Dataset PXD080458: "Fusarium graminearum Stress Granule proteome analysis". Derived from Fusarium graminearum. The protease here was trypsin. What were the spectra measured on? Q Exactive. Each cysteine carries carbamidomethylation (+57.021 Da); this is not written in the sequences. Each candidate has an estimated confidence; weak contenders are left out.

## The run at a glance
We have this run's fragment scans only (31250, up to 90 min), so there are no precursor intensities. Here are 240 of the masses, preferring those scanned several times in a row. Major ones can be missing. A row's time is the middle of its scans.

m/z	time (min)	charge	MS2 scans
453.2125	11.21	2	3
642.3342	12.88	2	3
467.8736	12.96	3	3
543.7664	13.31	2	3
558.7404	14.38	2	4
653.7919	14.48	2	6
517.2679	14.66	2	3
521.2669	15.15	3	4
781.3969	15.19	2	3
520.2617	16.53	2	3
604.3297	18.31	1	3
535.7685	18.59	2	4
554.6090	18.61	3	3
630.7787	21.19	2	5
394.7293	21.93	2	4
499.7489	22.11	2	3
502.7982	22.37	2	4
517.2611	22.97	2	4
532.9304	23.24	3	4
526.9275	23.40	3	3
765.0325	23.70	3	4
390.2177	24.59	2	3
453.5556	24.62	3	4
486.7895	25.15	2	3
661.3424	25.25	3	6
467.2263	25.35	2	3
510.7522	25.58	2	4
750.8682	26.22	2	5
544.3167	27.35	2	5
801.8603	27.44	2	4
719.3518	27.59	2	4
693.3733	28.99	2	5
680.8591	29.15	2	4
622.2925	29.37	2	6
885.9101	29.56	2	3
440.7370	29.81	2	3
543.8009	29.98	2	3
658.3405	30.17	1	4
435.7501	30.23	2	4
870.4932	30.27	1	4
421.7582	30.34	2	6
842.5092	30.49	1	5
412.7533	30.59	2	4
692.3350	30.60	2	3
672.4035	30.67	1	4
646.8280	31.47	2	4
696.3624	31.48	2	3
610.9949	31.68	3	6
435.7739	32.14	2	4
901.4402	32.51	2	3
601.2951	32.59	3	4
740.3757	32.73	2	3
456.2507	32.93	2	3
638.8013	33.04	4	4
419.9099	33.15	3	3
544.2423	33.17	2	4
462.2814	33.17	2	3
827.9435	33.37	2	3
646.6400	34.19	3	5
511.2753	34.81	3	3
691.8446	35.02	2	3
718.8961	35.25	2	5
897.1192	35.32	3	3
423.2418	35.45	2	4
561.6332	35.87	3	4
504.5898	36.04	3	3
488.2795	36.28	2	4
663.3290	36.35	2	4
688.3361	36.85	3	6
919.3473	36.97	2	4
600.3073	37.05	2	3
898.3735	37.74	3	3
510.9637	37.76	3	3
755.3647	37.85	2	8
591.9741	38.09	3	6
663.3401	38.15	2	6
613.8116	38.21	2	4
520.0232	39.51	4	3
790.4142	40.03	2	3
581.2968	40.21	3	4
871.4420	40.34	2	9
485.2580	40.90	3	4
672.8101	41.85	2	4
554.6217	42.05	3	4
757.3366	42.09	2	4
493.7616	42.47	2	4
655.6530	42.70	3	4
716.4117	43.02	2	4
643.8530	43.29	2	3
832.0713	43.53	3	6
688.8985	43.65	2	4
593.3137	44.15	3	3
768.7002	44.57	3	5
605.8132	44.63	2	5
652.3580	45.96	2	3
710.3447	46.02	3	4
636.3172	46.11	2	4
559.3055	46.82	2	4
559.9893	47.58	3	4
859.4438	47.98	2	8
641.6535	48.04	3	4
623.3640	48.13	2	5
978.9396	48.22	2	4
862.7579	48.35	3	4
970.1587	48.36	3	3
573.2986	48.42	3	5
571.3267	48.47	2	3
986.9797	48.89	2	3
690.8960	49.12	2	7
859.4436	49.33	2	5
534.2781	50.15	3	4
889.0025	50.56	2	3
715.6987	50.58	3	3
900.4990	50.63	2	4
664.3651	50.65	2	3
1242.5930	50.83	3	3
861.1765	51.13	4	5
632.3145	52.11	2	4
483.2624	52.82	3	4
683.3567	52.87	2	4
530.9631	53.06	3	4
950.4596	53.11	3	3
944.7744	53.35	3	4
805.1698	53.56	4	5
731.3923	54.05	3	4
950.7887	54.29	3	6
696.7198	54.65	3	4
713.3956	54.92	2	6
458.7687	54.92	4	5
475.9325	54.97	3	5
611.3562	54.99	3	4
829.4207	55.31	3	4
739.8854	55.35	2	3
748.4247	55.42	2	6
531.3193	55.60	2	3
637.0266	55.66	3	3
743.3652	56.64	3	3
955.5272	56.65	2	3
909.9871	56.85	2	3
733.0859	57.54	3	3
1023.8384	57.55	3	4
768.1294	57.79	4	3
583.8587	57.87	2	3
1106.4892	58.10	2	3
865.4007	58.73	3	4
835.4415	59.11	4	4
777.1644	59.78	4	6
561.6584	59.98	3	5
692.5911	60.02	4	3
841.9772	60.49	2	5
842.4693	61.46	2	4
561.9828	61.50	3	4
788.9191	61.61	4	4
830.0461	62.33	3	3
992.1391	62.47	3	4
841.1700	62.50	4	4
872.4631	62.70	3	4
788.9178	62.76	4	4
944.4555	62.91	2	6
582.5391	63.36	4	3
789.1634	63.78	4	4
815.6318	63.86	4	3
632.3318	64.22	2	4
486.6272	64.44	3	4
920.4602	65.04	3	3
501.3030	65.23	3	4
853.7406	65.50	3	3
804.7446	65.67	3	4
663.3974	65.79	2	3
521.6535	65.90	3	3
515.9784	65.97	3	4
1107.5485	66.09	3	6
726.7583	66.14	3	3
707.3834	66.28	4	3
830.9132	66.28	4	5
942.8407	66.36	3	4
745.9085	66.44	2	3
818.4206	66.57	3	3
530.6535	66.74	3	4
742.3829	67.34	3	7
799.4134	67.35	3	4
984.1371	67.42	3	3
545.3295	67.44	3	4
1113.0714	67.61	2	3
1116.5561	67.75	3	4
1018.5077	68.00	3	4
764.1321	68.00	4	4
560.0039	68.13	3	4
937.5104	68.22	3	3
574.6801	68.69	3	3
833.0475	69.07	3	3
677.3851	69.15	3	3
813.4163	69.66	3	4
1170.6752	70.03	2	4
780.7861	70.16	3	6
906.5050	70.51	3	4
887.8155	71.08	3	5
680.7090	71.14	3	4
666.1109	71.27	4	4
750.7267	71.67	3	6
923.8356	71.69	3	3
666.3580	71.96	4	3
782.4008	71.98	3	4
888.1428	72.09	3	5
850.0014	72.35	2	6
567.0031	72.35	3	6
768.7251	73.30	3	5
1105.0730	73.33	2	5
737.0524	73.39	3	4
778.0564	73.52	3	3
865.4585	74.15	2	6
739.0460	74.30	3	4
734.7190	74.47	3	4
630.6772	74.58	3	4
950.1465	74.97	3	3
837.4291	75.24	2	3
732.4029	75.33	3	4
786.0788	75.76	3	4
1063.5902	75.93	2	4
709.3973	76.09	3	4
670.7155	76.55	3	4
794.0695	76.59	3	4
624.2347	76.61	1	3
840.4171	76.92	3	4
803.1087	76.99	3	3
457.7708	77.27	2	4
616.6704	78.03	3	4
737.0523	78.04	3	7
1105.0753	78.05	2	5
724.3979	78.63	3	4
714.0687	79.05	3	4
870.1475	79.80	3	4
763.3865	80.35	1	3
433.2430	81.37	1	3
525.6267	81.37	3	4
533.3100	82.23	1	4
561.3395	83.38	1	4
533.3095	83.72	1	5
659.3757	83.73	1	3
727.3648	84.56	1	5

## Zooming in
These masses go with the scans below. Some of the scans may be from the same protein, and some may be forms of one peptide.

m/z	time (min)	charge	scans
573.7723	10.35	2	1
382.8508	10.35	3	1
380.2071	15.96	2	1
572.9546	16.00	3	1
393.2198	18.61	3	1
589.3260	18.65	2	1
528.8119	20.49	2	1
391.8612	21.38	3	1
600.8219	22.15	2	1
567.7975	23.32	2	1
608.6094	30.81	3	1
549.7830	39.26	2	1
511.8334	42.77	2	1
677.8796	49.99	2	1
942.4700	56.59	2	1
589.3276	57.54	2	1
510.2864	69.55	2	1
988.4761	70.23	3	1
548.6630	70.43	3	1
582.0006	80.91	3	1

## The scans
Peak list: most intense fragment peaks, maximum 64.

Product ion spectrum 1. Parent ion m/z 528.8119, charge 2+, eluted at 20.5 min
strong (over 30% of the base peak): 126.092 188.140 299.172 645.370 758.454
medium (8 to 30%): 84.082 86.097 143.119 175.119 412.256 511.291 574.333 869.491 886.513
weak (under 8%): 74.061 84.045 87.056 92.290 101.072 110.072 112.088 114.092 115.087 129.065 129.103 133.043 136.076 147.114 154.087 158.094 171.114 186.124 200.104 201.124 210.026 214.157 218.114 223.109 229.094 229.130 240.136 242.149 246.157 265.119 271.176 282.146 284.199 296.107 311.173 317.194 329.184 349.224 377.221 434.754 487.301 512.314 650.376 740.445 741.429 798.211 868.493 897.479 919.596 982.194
First choice: LNAIVGVQSR (confidence 0.90)
From: Uncharacterized protein (FUG_LOCUS18843, A0A679P2Z0, Gibberella zeae)
Peaks accounted for: 84.045 immonium Q-NH3, 86.097 immonium L/I, 87.056 immonium N, 101.072 immonium Q, 112.088 immonium R-NH3, 158.094 y1-NH3, 175.119 y1, 271.176 a3, 282.146 b3-NH3, 284.199 AIV internal, 299.172 b3, 412.256 b4, 645.370 y6, 740.445 y7-H2O, 741.429 y7-NH3, 758.454 y7

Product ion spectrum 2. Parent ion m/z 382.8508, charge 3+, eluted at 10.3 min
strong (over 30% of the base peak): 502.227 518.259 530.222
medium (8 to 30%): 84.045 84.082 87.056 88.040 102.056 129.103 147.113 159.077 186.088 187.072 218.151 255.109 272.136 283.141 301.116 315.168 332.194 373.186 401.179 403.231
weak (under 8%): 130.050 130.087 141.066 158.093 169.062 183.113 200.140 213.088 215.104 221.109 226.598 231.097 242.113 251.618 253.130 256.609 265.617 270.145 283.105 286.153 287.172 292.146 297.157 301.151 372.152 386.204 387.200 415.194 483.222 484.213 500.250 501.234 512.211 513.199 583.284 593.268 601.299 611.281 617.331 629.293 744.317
First choice: DREEVDANAK (confidence 0.99)
From: SNARE-complex protein Syntaxin-18 N-terminal domain-containing protein (FUG_LOCUS462780, A0A4U9F3Q9, Gibberella zeae)
Peaks accounted for: 84.045 immonium E-H2O, 84.082 immonium K-NH3, 87.056 immonium N, 88.040 a1, 102.056 immonium E, 129.103 y1-H2O, 130.087 y1-NH3, 147.113 y1, 158.093 AN-CO internal, 159.077 DA-CO internal, 186.088 AN internal, 187.072 DA internal, 200.140 y2-H2O, 215.104 VD internal, 218.151 y2, 255.109 b2-NH3, 256.609 b4-H2O++, 265.617 b4++, 272.136 b2, 286.153 RE internal, 301.116 DAN internal, 315.168 y3-NH3, 332.194 y3, 372.152 DANA internal, 373.186 a3, 386.204 y4-NH3, 401.179 b3, 403.231 y4, 415.194 REE internal, 500.250 y5-H2O, 501.234 y5-NH3, 502.227 a4, 512.211 b4-H2O, 513.199 b4-NH3, 518.259 y5, 530.222 b4, 601.299 a5, 611.281 b5-H2O, 617.331 y6, 629.293 b5, 744.317 b6

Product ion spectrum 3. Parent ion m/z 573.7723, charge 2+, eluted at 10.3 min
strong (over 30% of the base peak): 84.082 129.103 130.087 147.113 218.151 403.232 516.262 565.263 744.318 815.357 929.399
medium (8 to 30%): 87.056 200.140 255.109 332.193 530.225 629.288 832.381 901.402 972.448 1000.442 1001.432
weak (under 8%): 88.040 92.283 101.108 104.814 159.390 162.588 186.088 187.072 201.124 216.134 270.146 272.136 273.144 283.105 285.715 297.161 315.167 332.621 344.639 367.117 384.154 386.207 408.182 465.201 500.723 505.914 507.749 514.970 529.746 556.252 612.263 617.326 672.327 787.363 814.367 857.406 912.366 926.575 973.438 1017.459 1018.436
The same neutral mass as scan 2, at another charge and at about the same time. Shared peaks include that scan's b4, b5, b6, y1, y2, y3, y4 and y6.
First choice: DREEVDANAK (confidence 0.99)
From: SNARE-complex protein Syntaxin-18 N-terminal domain-containing protein (FUG_LOCUS462780, A0A4U9F3Q9, Gibberella zeae)
Peaks accounted for: 84.082 immonium K-NH3, 87.056 immonium N, 88.040 a1, 101.108 immonium K, 129.103 y1-H2O, 130.087 y1-NH3, 147.113 y1, 186.088 AN internal, 187.072 DA internal, 200.140 y2-H2O, 201.124 y2-NH3, 218.151 y2, 255.109 b2-NH3, 272.136 b2, 315.167 y3-NH3, 332.193 y3, 384.154 b3-NH3, 386.207 y4-NH3, 403.232 y4, 408.182 b7++, 465.201 b8++, 500.723 b9++, 507.749 y9-NH3++, 516.262 y9++, 530.225 b4, 565.263 precursor-NH3++, 612.263 b5-NH3, 617.326 y6, 629.288 b5, 744.318 b6, 787.363 a7, 815.357 b7, 857.406 y8-H2O, 901.402 a8, 912.366 b8-NH3, 929.399 b8, 972.448 a9, 1000.442 b9

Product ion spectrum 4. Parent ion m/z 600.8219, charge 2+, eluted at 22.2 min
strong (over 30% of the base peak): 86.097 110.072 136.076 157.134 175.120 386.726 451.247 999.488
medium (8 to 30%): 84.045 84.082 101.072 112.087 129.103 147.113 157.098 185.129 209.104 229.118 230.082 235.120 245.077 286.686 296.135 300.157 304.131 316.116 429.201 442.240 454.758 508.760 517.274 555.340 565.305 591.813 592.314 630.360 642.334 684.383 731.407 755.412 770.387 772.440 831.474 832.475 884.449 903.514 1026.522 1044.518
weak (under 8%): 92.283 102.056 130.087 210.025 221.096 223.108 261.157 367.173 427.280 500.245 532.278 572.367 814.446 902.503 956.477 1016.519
First choice: ALDEAEQLRR (confidence 0.99)
From: SNARE-complex protein Syntaxin-18 N-terminal domain-containing protein (FUG_LOCUS462780, A0A4U9F3Q9, Gibberella zeae)
Peaks accounted for: 84.045 immonium E-H2O, 86.097 immonium L/I, 101.072 immonium Q, 102.056 immonium E, 112.087 immonium R-NH3, 157.134 a2, 175.120 y1, 185.129 b2, 229.118 LD internal, 245.077 DE internal, 300.157 b3, 316.116 DEA internal, 386.726 y6++, 427.280 y3-NH3, 429.201 b4, 442.240 y7-H2O++, 451.247 y7++, 500.245 y8-NH3++, 508.760 y8++, 555.340 y4-NH3, 565.305 y9++, 572.367 y4, 591.813 precursor-H2O++, 592.314 precursor-NH3++, 684.383 y5-NH3, 755.412 y6-NH3, 772.440 y6, 884.449 y7-NH3, 999.488 y8-NH3, 1016.519 y8, 1026.522 b9

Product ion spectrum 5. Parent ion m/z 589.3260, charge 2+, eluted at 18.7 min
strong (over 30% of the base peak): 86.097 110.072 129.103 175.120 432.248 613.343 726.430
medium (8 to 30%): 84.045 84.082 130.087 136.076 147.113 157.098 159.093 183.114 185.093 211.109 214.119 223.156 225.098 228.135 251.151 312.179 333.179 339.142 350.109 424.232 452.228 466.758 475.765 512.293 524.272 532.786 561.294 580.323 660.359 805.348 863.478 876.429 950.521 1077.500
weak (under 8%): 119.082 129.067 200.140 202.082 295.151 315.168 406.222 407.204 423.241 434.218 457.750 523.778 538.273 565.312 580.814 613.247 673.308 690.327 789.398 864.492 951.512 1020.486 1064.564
First choice: INSHITSLHR (confidence 0.99)
From: SNARE-complex protein Syntaxin-18 N-terminal domain-containing protein (FUG_LOCUS462780, A0A4U9F3Q9, Gibberella zeae)
Peaks accounted for: 86.097 immonium L/I, 110.072 immonium H, 175.120 y1, 200.140 a2, 202.082 NS internal, 211.109 b2-NH3, 223.156 HI-CO internal, 225.098 SH internal, 228.135 b2, 251.151 HI internal, 295.151 y2-NH3, 312.179 y2, 315.168 b3, 339.142 NSH internal, 423.241 y7-H2O++, 424.232 a4, 432.248 y7++, 434.218 b4-H2O, 452.228 b4, 466.758 y8-H2O++, 475.765 y8++, 512.293 y4, 523.778 y9-H2O++, 524.272 y9-NH3++, 532.786 y9++, 565.312 b5, 580.323 precursor-H2O++, 580.814 precursor-NH3++, 613.343 y5, 726.430 y6, 950.521 y8, 1064.564 y9

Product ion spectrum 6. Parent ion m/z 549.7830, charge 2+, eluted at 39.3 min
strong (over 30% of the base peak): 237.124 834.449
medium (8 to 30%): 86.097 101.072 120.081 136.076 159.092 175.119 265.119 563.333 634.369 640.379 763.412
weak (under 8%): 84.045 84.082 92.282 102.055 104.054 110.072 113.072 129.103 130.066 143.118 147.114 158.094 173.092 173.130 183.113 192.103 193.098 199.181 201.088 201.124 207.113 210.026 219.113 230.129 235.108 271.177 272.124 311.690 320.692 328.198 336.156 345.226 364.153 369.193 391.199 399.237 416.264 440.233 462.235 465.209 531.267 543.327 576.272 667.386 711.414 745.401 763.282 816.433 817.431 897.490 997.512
First choice: TYAEAFAGIR (confidence 0.99)
From: nicotinate phosphoribosyltransferase (FUG_LOCUS431622, A0A4U9F7J6, Gibberella zeae)
Peaks accounted for: 84.045 immonium E-H2O, 86.097 immonium L/I, 102.055 immonium E, 120.081 immonium F, 136.076 immonium Y, 158.094 y1-NH3, 173.092 AE-CO internal, 175.119 y1, 201.088 AE internal, 207.113 YA-CO internal, 219.113 AF internal, 235.108 YA internal, 237.124 a2, 265.119 b2, 271.177 y2-NH3, 272.124 AEA internal, 328.198 y3-NH3, 336.156 b3, 345.226 y3, 364.153 YAE internal, 399.237 y4-NH3, 416.264 y4, 563.333 y5, 634.369 y6, 745.401 y7-H2O, 763.412 y7, 816.433 y8-H2O, 834.449 y8, 997.512 y9

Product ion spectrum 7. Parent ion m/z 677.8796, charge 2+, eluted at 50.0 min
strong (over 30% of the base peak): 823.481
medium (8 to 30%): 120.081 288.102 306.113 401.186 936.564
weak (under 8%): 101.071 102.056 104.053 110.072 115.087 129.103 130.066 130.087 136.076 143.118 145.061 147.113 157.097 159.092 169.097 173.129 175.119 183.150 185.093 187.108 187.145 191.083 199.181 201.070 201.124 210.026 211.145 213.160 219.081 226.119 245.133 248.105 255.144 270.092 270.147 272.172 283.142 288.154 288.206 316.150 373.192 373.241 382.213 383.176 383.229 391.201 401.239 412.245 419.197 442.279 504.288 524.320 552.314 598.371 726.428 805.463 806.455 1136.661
First choice: MSSLIPQGVGLPR (confidence 0.99)
From: RCC1-like domain-containing protein (FUG_LOCUS114732, A0A2H3G997, Gibberella zeae)
Peaks accounted for: 101.071 immonium Q, 104.053 immonium M, 129.103 GV-CO internal, 157.097 GV internal, 173.129 SL-CO internal, 175.119 y1, 183.150 IP-CO internal, 191.083 a2, 201.070 b2-H2O, 201.124 SL internal, 211.145 IP internal, 219.081 b2, 226.119 PQ internal, 255.144 y2-NH3, 270.147 SSL-H2O internal, 272.172 y2, 283.142 PQG internal, 288.102 b3-H2O, 288.154 SSL internal, 306.113 b3, 391.201 a4, 401.186 b4-H2O, 401.239 SSLI internal, 412.245 y8++, 419.197 b4, 442.279 y4, 524.320 y5-NH3, 552.314 PQGVGL internal, 598.371 y6, 726.428 y7, 806.455 y8-NH3, 823.481 y8, 936.564 y9

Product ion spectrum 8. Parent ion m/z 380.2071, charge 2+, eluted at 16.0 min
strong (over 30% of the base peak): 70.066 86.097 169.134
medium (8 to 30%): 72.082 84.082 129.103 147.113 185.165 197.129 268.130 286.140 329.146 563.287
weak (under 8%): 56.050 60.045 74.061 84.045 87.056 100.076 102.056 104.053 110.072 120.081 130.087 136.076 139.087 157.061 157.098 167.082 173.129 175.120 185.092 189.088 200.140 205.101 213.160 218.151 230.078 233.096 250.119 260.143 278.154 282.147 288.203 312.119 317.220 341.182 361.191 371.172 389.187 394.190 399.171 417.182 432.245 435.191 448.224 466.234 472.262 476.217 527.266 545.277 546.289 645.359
First choice: VPPAM[Oxidation]TK (confidence 0.85)
From: VLRF1 domain-containing protein (MDCFG202_LOCUS464388, A0A2H3HBR1, Gibberella zeae)
Peaks accounted for: 70.066 immonium P, 72.082 immonium V, 74.061 immonium T, 84.082 immonium K-NH3, 104.053 immonium M, 129.103 y1-H2O, 130.087 y1-NH3, 147.113 y1, 169.134 a2, 197.129 b2, 282.147 y5++, 417.182 PAM[Oxidation]T internal, 448.224 y4-H2O, 466.234 y4, 545.277 y5-H2O, 563.287 y5

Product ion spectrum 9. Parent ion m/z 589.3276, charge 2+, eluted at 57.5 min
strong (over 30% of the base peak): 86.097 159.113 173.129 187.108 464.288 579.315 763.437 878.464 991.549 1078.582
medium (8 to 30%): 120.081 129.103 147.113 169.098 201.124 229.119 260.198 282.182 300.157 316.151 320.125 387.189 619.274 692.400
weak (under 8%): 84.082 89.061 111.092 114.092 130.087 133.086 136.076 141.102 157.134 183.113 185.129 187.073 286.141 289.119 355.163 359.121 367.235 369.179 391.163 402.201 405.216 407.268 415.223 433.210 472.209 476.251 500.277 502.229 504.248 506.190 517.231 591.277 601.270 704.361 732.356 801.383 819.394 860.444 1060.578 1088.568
First choice: VSLDAIDGFLK (confidence 0.99)
From: SNARE-complex protein Syntaxin-18 N-terminal domain-containing protein (FUG_LOCUS462780, A0A4U9F3Q9, Gibberella zeae)
Peaks accounted for: 84.082 immonium K-NH3, 86.097 immonium L/I, 120.081 immonium F, 129.103 y1-H2O, 130.087 y1-NH3, 147.113 y1, 157.134 AI-CO internal, 159.113 a2, 169.098 b2-H2O, 173.129 SL-CO internal, 183.113 SL-H2O internal, 185.129 AI internal, 187.073 DA internal, 187.108 b2, 201.124 SL internal, 229.119 LD internal, 260.198 y2, 282.182 b3-H2O, 286.141 IDG internal, 300.157 LDA internal, 316.151 SLD internal, 320.125 DGF internal, 387.189 SLDA internal, 407.268 y3, 415.223 b4, 433.210 IDGF internal, 464.288 y4, 579.315 y5, 692.400 y6, 763.437 y7, 878.464 y8, 991.549 y9, 1060.578 y10-H2O, 1078.582 y10

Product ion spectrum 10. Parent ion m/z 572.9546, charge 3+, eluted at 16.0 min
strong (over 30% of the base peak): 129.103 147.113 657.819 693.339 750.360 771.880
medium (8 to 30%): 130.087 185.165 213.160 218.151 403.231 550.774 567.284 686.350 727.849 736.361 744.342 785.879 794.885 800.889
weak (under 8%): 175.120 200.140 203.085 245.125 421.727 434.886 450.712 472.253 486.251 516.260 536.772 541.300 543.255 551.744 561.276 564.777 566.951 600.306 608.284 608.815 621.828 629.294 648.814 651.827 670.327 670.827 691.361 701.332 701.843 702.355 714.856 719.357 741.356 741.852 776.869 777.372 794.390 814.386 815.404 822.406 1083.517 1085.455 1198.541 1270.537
Compared with scan 2, this peptide measures about 570.31 Da heavier. Recurring here: scan 2's y1, y2 and y4. Shifted by that mass, divided by the ion's charge: that scan's b4++ to 550.774 (b9++ here).
First choice: VLSDRDREEVDANAK (confidence 0.99)
From: SNARE-complex protein Syntaxin-18 N-terminal domain-containing protein (FUG_LOCUS462780, A0A4U9F3Q9, Gibberella zeae)
Peaks accounted for: 129.103 y1-H2O, 130.087 y1-NH3, 147.113 y1, 185.165 a2, 200.140 y2-H2O, 213.160 b2, 218.151 y2, 403.231 y4, 421.727 b7++, 472.253 LSDR internal, 486.251 b8++, 516.260 y9++, 550.774 b9++, 566.951 precursor-H2O+++, 567.284 precursor-NH3+++, 600.306 b10++, 648.814 b11-H2O++, 651.827 y11++, 657.819 b11++, 686.350 b6, 693.339 b12++, 741.356 b13-H2O++, 741.852 b13-NH3++, 744.342 y13-NH3++, 750.360 b13++, 776.869 b14-H2O++, 777.372 b14-NH3++, 785.879 b14++, 800.889 y14-NH3++, 1083.517 b9-NH3

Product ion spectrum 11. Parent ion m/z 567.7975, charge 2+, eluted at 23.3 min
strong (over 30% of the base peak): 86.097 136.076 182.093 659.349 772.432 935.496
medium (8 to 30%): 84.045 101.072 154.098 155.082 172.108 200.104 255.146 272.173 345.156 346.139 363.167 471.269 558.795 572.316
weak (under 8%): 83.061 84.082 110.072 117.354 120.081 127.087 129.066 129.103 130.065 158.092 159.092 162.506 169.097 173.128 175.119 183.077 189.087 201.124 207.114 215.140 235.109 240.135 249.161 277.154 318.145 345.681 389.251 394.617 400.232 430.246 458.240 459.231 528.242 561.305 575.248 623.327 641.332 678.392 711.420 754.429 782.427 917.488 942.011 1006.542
First choice: QAYLSTAQPR (confidence 0.99)
From: SNARE-complex protein Syntaxin-18 N-terminal domain-containing protein (FUG_LOCUS462780, A0A4U9F3Q9, Gibberella zeae)
Peaks accounted for: 84.045 immonium Q-NH3, 86.097 immonium L/I, 101.072 a1, 136.076 immonium Y, 158.092 y1-NH3, 172.108 a2, 173.128 LS-CO internal, 175.119 y1, 182.093 b2-H2O, 183.077 b2-NH3, 189.087 ST internal, 200.104 b2, 201.124 LS internal, 207.114 AY-CO internal, 235.109 AY internal, 249.161 YL-CO internal, 255.146 y2-NH3, 272.173 y2, 277.154 YL internal, 345.156 b3-H2O, 346.139 b3-NH3, 363.167 b3, 400.232 y3, 458.240 b4-H2O, 471.269 y4, 558.795 precursor-H2O++, 572.316 y5, 641.332 y6-H2O, 659.349 y6, 754.429 y7-H2O, 772.432 y7, 917.488 y8-H2O, 935.496 y8, 1006.542 y9

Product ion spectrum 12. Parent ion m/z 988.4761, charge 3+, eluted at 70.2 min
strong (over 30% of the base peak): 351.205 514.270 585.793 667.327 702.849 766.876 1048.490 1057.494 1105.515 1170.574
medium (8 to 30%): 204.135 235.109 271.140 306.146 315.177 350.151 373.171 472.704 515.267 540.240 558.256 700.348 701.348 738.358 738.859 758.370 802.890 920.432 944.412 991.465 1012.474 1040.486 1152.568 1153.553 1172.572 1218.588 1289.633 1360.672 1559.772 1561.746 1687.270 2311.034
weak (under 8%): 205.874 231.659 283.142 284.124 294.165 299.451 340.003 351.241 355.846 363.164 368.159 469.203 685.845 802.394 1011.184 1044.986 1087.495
First choice: no peptide assigned

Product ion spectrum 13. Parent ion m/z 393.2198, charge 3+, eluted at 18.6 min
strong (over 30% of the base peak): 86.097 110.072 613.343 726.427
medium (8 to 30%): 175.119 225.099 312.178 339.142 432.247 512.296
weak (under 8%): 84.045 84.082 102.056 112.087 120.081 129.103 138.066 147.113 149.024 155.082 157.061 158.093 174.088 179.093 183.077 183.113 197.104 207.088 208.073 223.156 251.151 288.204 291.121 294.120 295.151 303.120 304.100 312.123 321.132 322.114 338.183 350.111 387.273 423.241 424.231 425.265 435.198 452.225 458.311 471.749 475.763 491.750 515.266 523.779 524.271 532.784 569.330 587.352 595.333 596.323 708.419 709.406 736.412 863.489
The same neutral mass as scan 5, at another charge and at about the same time. Recurring here: scan 5's y1, y2, y4, y5, y6, y7++, y8++ and y9++.
First choice: INSHITSLHR (confidence 0.99)
From: SNARE-complex protein Syntaxin-18 N-terminal domain-containing protein (FUG_LOCUS462780, A0A4U9F3Q9, Gibberella zeae)
Peaks accounted for: 86.097 immonium L/I, 110.072 immonium H, 112.087 immonium R-NH3, 158.093 y1-NH3, 175.119 y1, 197.104 SH-CO internal, 207.088 SH-H2O internal, 223.156 HI-CO internal, 225.099 SH internal, 251.151 HI internal, 295.151 y2-NH3, 312.178 y2, 321.132 NSH-H2O internal, 338.183 SHI internal, 339.142 NSH internal, 423.241 y7-H2O++, 424.231 a4, 425.265 y3, 432.247 y7++, 435.198 b4-NH3, 452.225 b4, 475.763 y8++, 512.296 y4, 523.779 y9-H2O++, 524.271 y9-NH3++, 532.784 y9++, 595.333 y5-H2O, 613.343 y5, 708.419 y6-H2O, 709.406 y6-NH3, 726.427 y6, 863.489 y7

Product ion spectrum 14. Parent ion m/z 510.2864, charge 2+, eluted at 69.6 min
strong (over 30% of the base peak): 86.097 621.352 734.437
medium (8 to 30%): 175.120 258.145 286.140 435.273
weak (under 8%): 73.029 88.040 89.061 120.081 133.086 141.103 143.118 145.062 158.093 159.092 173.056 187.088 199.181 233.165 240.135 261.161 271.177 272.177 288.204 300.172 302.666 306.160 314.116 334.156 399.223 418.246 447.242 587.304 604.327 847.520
First choice: DGILWFLR (confidence 0.99)
From: SNARE-complex protein Syntaxin-18 N-terminal domain-containing protein (FUG_LOCUS462780, A0A4U9F3Q9, Gibberella zeae)
Peaks accounted for: 86.097 immonium L/I, 88.040 a1, 120.081 immonium F, 145.062 a2, 158.093 y1-NH3, 159.092 immonium W, 173.056 b2, 175.120 y1, 233.165 FL-CO internal, 258.145 a3, 261.161 FL internal, 271.177 y2-NH3, 272.177 LW-CO internal, 286.140 b3, 288.204 y2, 300.172 LW internal, 302.666 y4-NH3++, 306.160 WF-CO internal, 334.156 WF internal, 399.223 b4, 418.246 y3-NH3, 435.273 y3, 447.242 LWF internal, 604.327 y4-NH3, 621.352 y4, 734.437 y5, 847.520 y6

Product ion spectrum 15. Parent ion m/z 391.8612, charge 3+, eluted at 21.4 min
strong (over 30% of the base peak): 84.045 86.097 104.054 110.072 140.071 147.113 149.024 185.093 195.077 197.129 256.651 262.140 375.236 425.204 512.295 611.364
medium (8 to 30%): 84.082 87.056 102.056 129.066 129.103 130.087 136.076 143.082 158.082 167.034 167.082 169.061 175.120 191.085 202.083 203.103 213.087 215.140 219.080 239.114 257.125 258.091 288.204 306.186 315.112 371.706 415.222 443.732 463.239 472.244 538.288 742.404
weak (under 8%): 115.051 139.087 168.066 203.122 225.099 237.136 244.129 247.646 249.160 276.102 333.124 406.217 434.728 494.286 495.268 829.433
First choice: ETGGSMVHSLR (confidence 0.99)
From: Inositol-1-monophosphatase (FUG_LOCUS511910, A0A2H3HP69, Gibberella zeae)
Peaks accounted for: 84.045 immonium E-H2O, 86.097 immonium L/I, 87.056 GG-CO internal, 102.056 a1, 104.054 immonium M, 110.072 immonium H, 115.051 GG internal, 175.120 y1, 191.085 SM-CO internal, 202.083 GGS internal, 203.103 a2, 213.087 b2-H2O, 219.080 SM internal, 225.099 HS internal, 237.136 VH internal, 247.646 y4-H2O++, 256.651 y4++, 258.091 GSM-H2O internal, 276.102 GSM internal, 288.204 y2, 306.186 y5++, 333.124 GGSM internal, 371.706 y6++, 375.236 y3, 406.217 y7-H2O++, 415.222 y7++, 434.728 y8-H2O++, 443.732 y8++, 463.239 y9-H2O++, 472.244 y9++, 494.286 y4-H2O, 495.268 y4-NH3, 512.295 y4, 611.364 y5, 742.404 y6, 829.433 y7

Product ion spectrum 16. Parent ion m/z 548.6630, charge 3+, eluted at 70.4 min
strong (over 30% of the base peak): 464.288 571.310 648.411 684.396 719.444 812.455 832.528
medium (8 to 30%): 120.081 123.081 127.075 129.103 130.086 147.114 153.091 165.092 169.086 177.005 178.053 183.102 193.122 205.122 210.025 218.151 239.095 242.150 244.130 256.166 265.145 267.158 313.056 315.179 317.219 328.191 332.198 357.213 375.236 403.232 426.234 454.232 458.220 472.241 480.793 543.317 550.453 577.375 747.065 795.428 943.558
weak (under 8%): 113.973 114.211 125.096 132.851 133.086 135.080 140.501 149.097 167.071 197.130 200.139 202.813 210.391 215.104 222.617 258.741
First choice: KDLDVIQLAALFVAK (confidence 0.99)
From: Uncharacterized protein (FUG_LOCUS251647, A0A2H3H7N9, Gibberella zeae)
Peaks accounted for: 120.081 immonium F, 129.103 y1-H2O, 130.086 y1-NH3, 147.114 y1, 200.139 y2-H2O, 215.104 DV internal, 218.151 y2, 242.150 IQ internal, 244.130 b2, 256.166 LAA internal, 317.219 y3, 332.198 ALF internal, 357.213 b3, 454.232 b4-H2O, 464.288 y4, 472.241 b4, 543.317 a5, 571.310 b5, 577.375 y5, 648.411 y6, 684.396 b6, 719.444 y7, 795.428 b7-NH3, 812.455 b7, 832.528 y8, 943.558 y9-NH3

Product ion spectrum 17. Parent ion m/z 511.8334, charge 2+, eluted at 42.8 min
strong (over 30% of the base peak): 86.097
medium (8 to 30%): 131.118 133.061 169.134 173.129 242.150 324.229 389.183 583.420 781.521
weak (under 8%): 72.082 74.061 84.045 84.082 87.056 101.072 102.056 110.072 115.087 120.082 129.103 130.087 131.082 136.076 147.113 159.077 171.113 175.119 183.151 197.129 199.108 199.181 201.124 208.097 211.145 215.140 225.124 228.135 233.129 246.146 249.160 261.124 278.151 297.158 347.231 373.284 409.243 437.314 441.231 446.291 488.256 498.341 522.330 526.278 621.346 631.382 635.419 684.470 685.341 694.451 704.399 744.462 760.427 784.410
First choice: IQPTPLLIK (confidence 0.98)
From: RCC1-like domain-containing protein (FUG_LOCUS114732, A0A2H3G997, Gibberella zeae)
Peaks accounted for: 74.061 immonium T, 84.045 immonium Q-NH3, 84.082 immonium K-NH3, 86.097 immonium L/I, 101.072 immonium Q, 129.103 y1-H2O, 130.087 y1-NH3, 147.113 y1, 225.124 b2-NH3, 242.150 b2, 324.229 PLL internal, 373.284 y3, 409.243 PTPL internal, 437.314 PLLI internal, 446.291 y8-H2O++, 522.330 PTPLL internal, 583.420 y5, 635.419 PTPLLI internal, 684.470 y6, 781.521 y7

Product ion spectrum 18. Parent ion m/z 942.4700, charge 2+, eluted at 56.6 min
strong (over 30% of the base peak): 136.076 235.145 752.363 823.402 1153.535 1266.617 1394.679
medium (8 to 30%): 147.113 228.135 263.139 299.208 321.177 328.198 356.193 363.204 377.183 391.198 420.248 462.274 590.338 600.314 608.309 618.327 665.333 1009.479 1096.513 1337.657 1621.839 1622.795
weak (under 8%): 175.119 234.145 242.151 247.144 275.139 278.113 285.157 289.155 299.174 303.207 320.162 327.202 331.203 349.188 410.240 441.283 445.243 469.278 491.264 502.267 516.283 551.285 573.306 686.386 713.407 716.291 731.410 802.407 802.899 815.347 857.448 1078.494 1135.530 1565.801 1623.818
First choice: YVGGLGALGSWASGGMVSSK (confidence 0.99)
From: SNARE-complex protein Syntaxin-18 N-terminal domain-containing protein (FUG_LOCUS462780, A0A4U9F3Q9, Gibberella zeae)
Peaks accounted for: 136.076 immonium Y, 147.113 y1, 228.135 GGL internal, 234.145 y2, 235.145 a2, 242.151 LGA internal, 263.139 b2, 285.157 GGLG internal, 299.174 GLGA internal, 320.162 b3, 321.177 y3, 327.202 VGGL internal, 349.188 a4, 377.183 b4, 420.248 y4, 551.285 y5, 600.314 b7-H2O, 608.309 y6, 618.327 b7, 665.333 y7, 713.407 b8-H2O, 731.410 b8, 752.363 y8, 802.407 y18-H2O++, 802.899 y18-NH3++, 823.402 y9, 857.448 b10-H2O, 1009.479 y10, 1078.494 y11-H2O, 1096.513 y11, 1135.530 y12-H2O, 1153.535 y12, 1266.617 y13, 1337.657 y14, 1394.679 y15

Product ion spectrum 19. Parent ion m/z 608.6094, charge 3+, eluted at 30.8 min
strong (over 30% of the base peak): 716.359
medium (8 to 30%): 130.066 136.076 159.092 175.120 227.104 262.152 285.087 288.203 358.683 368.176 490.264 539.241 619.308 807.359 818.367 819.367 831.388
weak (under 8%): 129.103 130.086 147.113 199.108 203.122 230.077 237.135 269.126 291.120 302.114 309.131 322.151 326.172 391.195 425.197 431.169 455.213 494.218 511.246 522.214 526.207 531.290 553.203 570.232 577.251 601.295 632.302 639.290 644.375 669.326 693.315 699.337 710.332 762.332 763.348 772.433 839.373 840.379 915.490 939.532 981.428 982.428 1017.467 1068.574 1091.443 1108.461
First choice: MVHGNPGNWDPEVESR (confidence 0.99)
From: Inositol-1-monophosphatase (FUG_LOCUS511910, A0A2H3HP69, Gibberella zeae)
Peaks accounted for: 159.092 immonium W, 175.120 y1, 199.108 PE-CO internal, 203.122 a2, 227.104 PE internal, 237.135 VH internal, 262.152 y2, 269.126 GNP internal, 302.114 WD internal, 309.131 HGN internal, 326.172 PEV internal, 358.683 y6++, 368.176 b3, 391.195 y3, 425.197 b4, 455.213 PEVE internal, 490.264 y4, 511.246 a5, 522.214 b5-NH3, 539.241 b5, 570.232 PGNWD internal, 601.295 y5-H2O, 619.308 y5, 693.315 b7, 699.337 y6-NH3, 716.359 y6, 807.359 b8, 831.388 y7, 1017.467 y8, 1091.443 b10-NH3, 1108.461 b10

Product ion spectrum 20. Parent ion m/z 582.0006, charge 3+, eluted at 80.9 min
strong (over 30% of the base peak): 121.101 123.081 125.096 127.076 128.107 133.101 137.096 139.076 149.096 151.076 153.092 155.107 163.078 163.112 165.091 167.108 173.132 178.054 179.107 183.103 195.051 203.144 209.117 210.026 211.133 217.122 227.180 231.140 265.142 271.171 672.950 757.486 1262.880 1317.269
First choice: no peptide assigned

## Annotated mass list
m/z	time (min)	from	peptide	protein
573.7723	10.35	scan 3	DREEVDANAK	SNARE-complex protein Syntaxin-18 N-terminal domain-containing protein (A0A4U9F3Q9)
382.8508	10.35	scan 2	DREEVDANAK	SNARE-complex protein Syntaxin-18 N-terminal domain-containing protein (A0A4U9F3Q9)
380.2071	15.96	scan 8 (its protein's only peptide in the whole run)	VPPAM[Oxidation]TK	VLRF1 domain-containing protein (A0A2H3HBR1) (rests on one peptide)
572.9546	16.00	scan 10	VLSDRDREEVDANAK	SNARE-complex protein Syntaxin-18 N-terminal domain-containing protein (A0A4U9F3Q9)
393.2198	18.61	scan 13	INSHITSLHR	SNARE-complex protein Syntaxin-18 N-terminal domain-containing protein (A0A4U9F3Q9)
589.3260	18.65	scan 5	INSHITSLHR	SNARE-complex protein Syntaxin-18 N-terminal domain-containing protein (A0A4U9F3Q9)
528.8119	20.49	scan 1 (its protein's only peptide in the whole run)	LNAIVGVQSR	Uncharacterized protein (A0A679P2Z0) (rests on one peptide)
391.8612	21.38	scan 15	ETGGSMVHSLR	Inositol-1-monophosphatase (A0A2H3HP69)
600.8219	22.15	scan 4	ALDEAEQLRR	SNARE-complex protein Syntaxin-18 N-terminal domain-containing protein (A0A4U9F3Q9)
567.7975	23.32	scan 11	QAYLSTAQPR	SNARE-complex protein Syntaxin-18 N-terminal domain-containing protein (A0A4U9F3Q9)
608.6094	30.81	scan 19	MVHGNPGNWDPEVESR	Inositol-1-monophosphatase (A0A2H3HP69)
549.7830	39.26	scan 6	TYAEAFAGIR	nicotinate phosphoribosyltransferase (A0A4U9F7J6)
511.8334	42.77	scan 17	IQPTPLLIK	RCC1-like domain-containing protein (A0A2H3G997)
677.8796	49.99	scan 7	MSSLIPQGVGLPR	RCC1-like domain-containing protein (A0A2H3G997)
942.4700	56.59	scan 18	YVGGLGALGSWASGGMVSSK	SNARE-complex protein Syntaxin-18 N-terminal domain-containing protein (A0A4U9F3Q9)
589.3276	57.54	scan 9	VSLDAIDGFLK	SNARE-complex protein Syntaxin-18 N-terminal domain-containing protein (A0A4U9F3Q9)
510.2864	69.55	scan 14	DGILWFLR	SNARE-complex protein Syntaxin-18 N-terminal domain-containing protein (A0A4U9F3Q9)
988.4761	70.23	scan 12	unknown	-
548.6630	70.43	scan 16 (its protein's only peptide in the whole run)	KDLDVIQLAALFVAK	Uncharacterized protein (A0A2H3H7N9) (rests on one peptide)
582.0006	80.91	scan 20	unknown	-

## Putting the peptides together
- Scans 2, 3, 4, 5, 9, 10, 11, 13, 14 and 18: 8 peptides of SNARE-complex protein Syntaxin-18 N-terminal domain-containing protein (FUG_LOCUS462780, A0A4U9F3Q9, Gibberella zeae). These scans cover residues 37-47, 52-61, 68-77, 90-104, 116-125, 136-155 and 174-181 of its 357 residues.
- Scans 7 and 17: 2 peptides of RCC1-like domain-containing protein (FUG_LOCUS114732, A0A2H3G997, Gibberella zeae). These scans cover residues 319-327 and 372-384 of its 597 residues.
- Scans 15 and 19: 2 peptides of Inositol-1-monophosphatase (FUG_LOCUS511910, A0A2H3HP69, Gibberella zeae). These scans cover residues 196-206 and 250-265 of its 297 residues.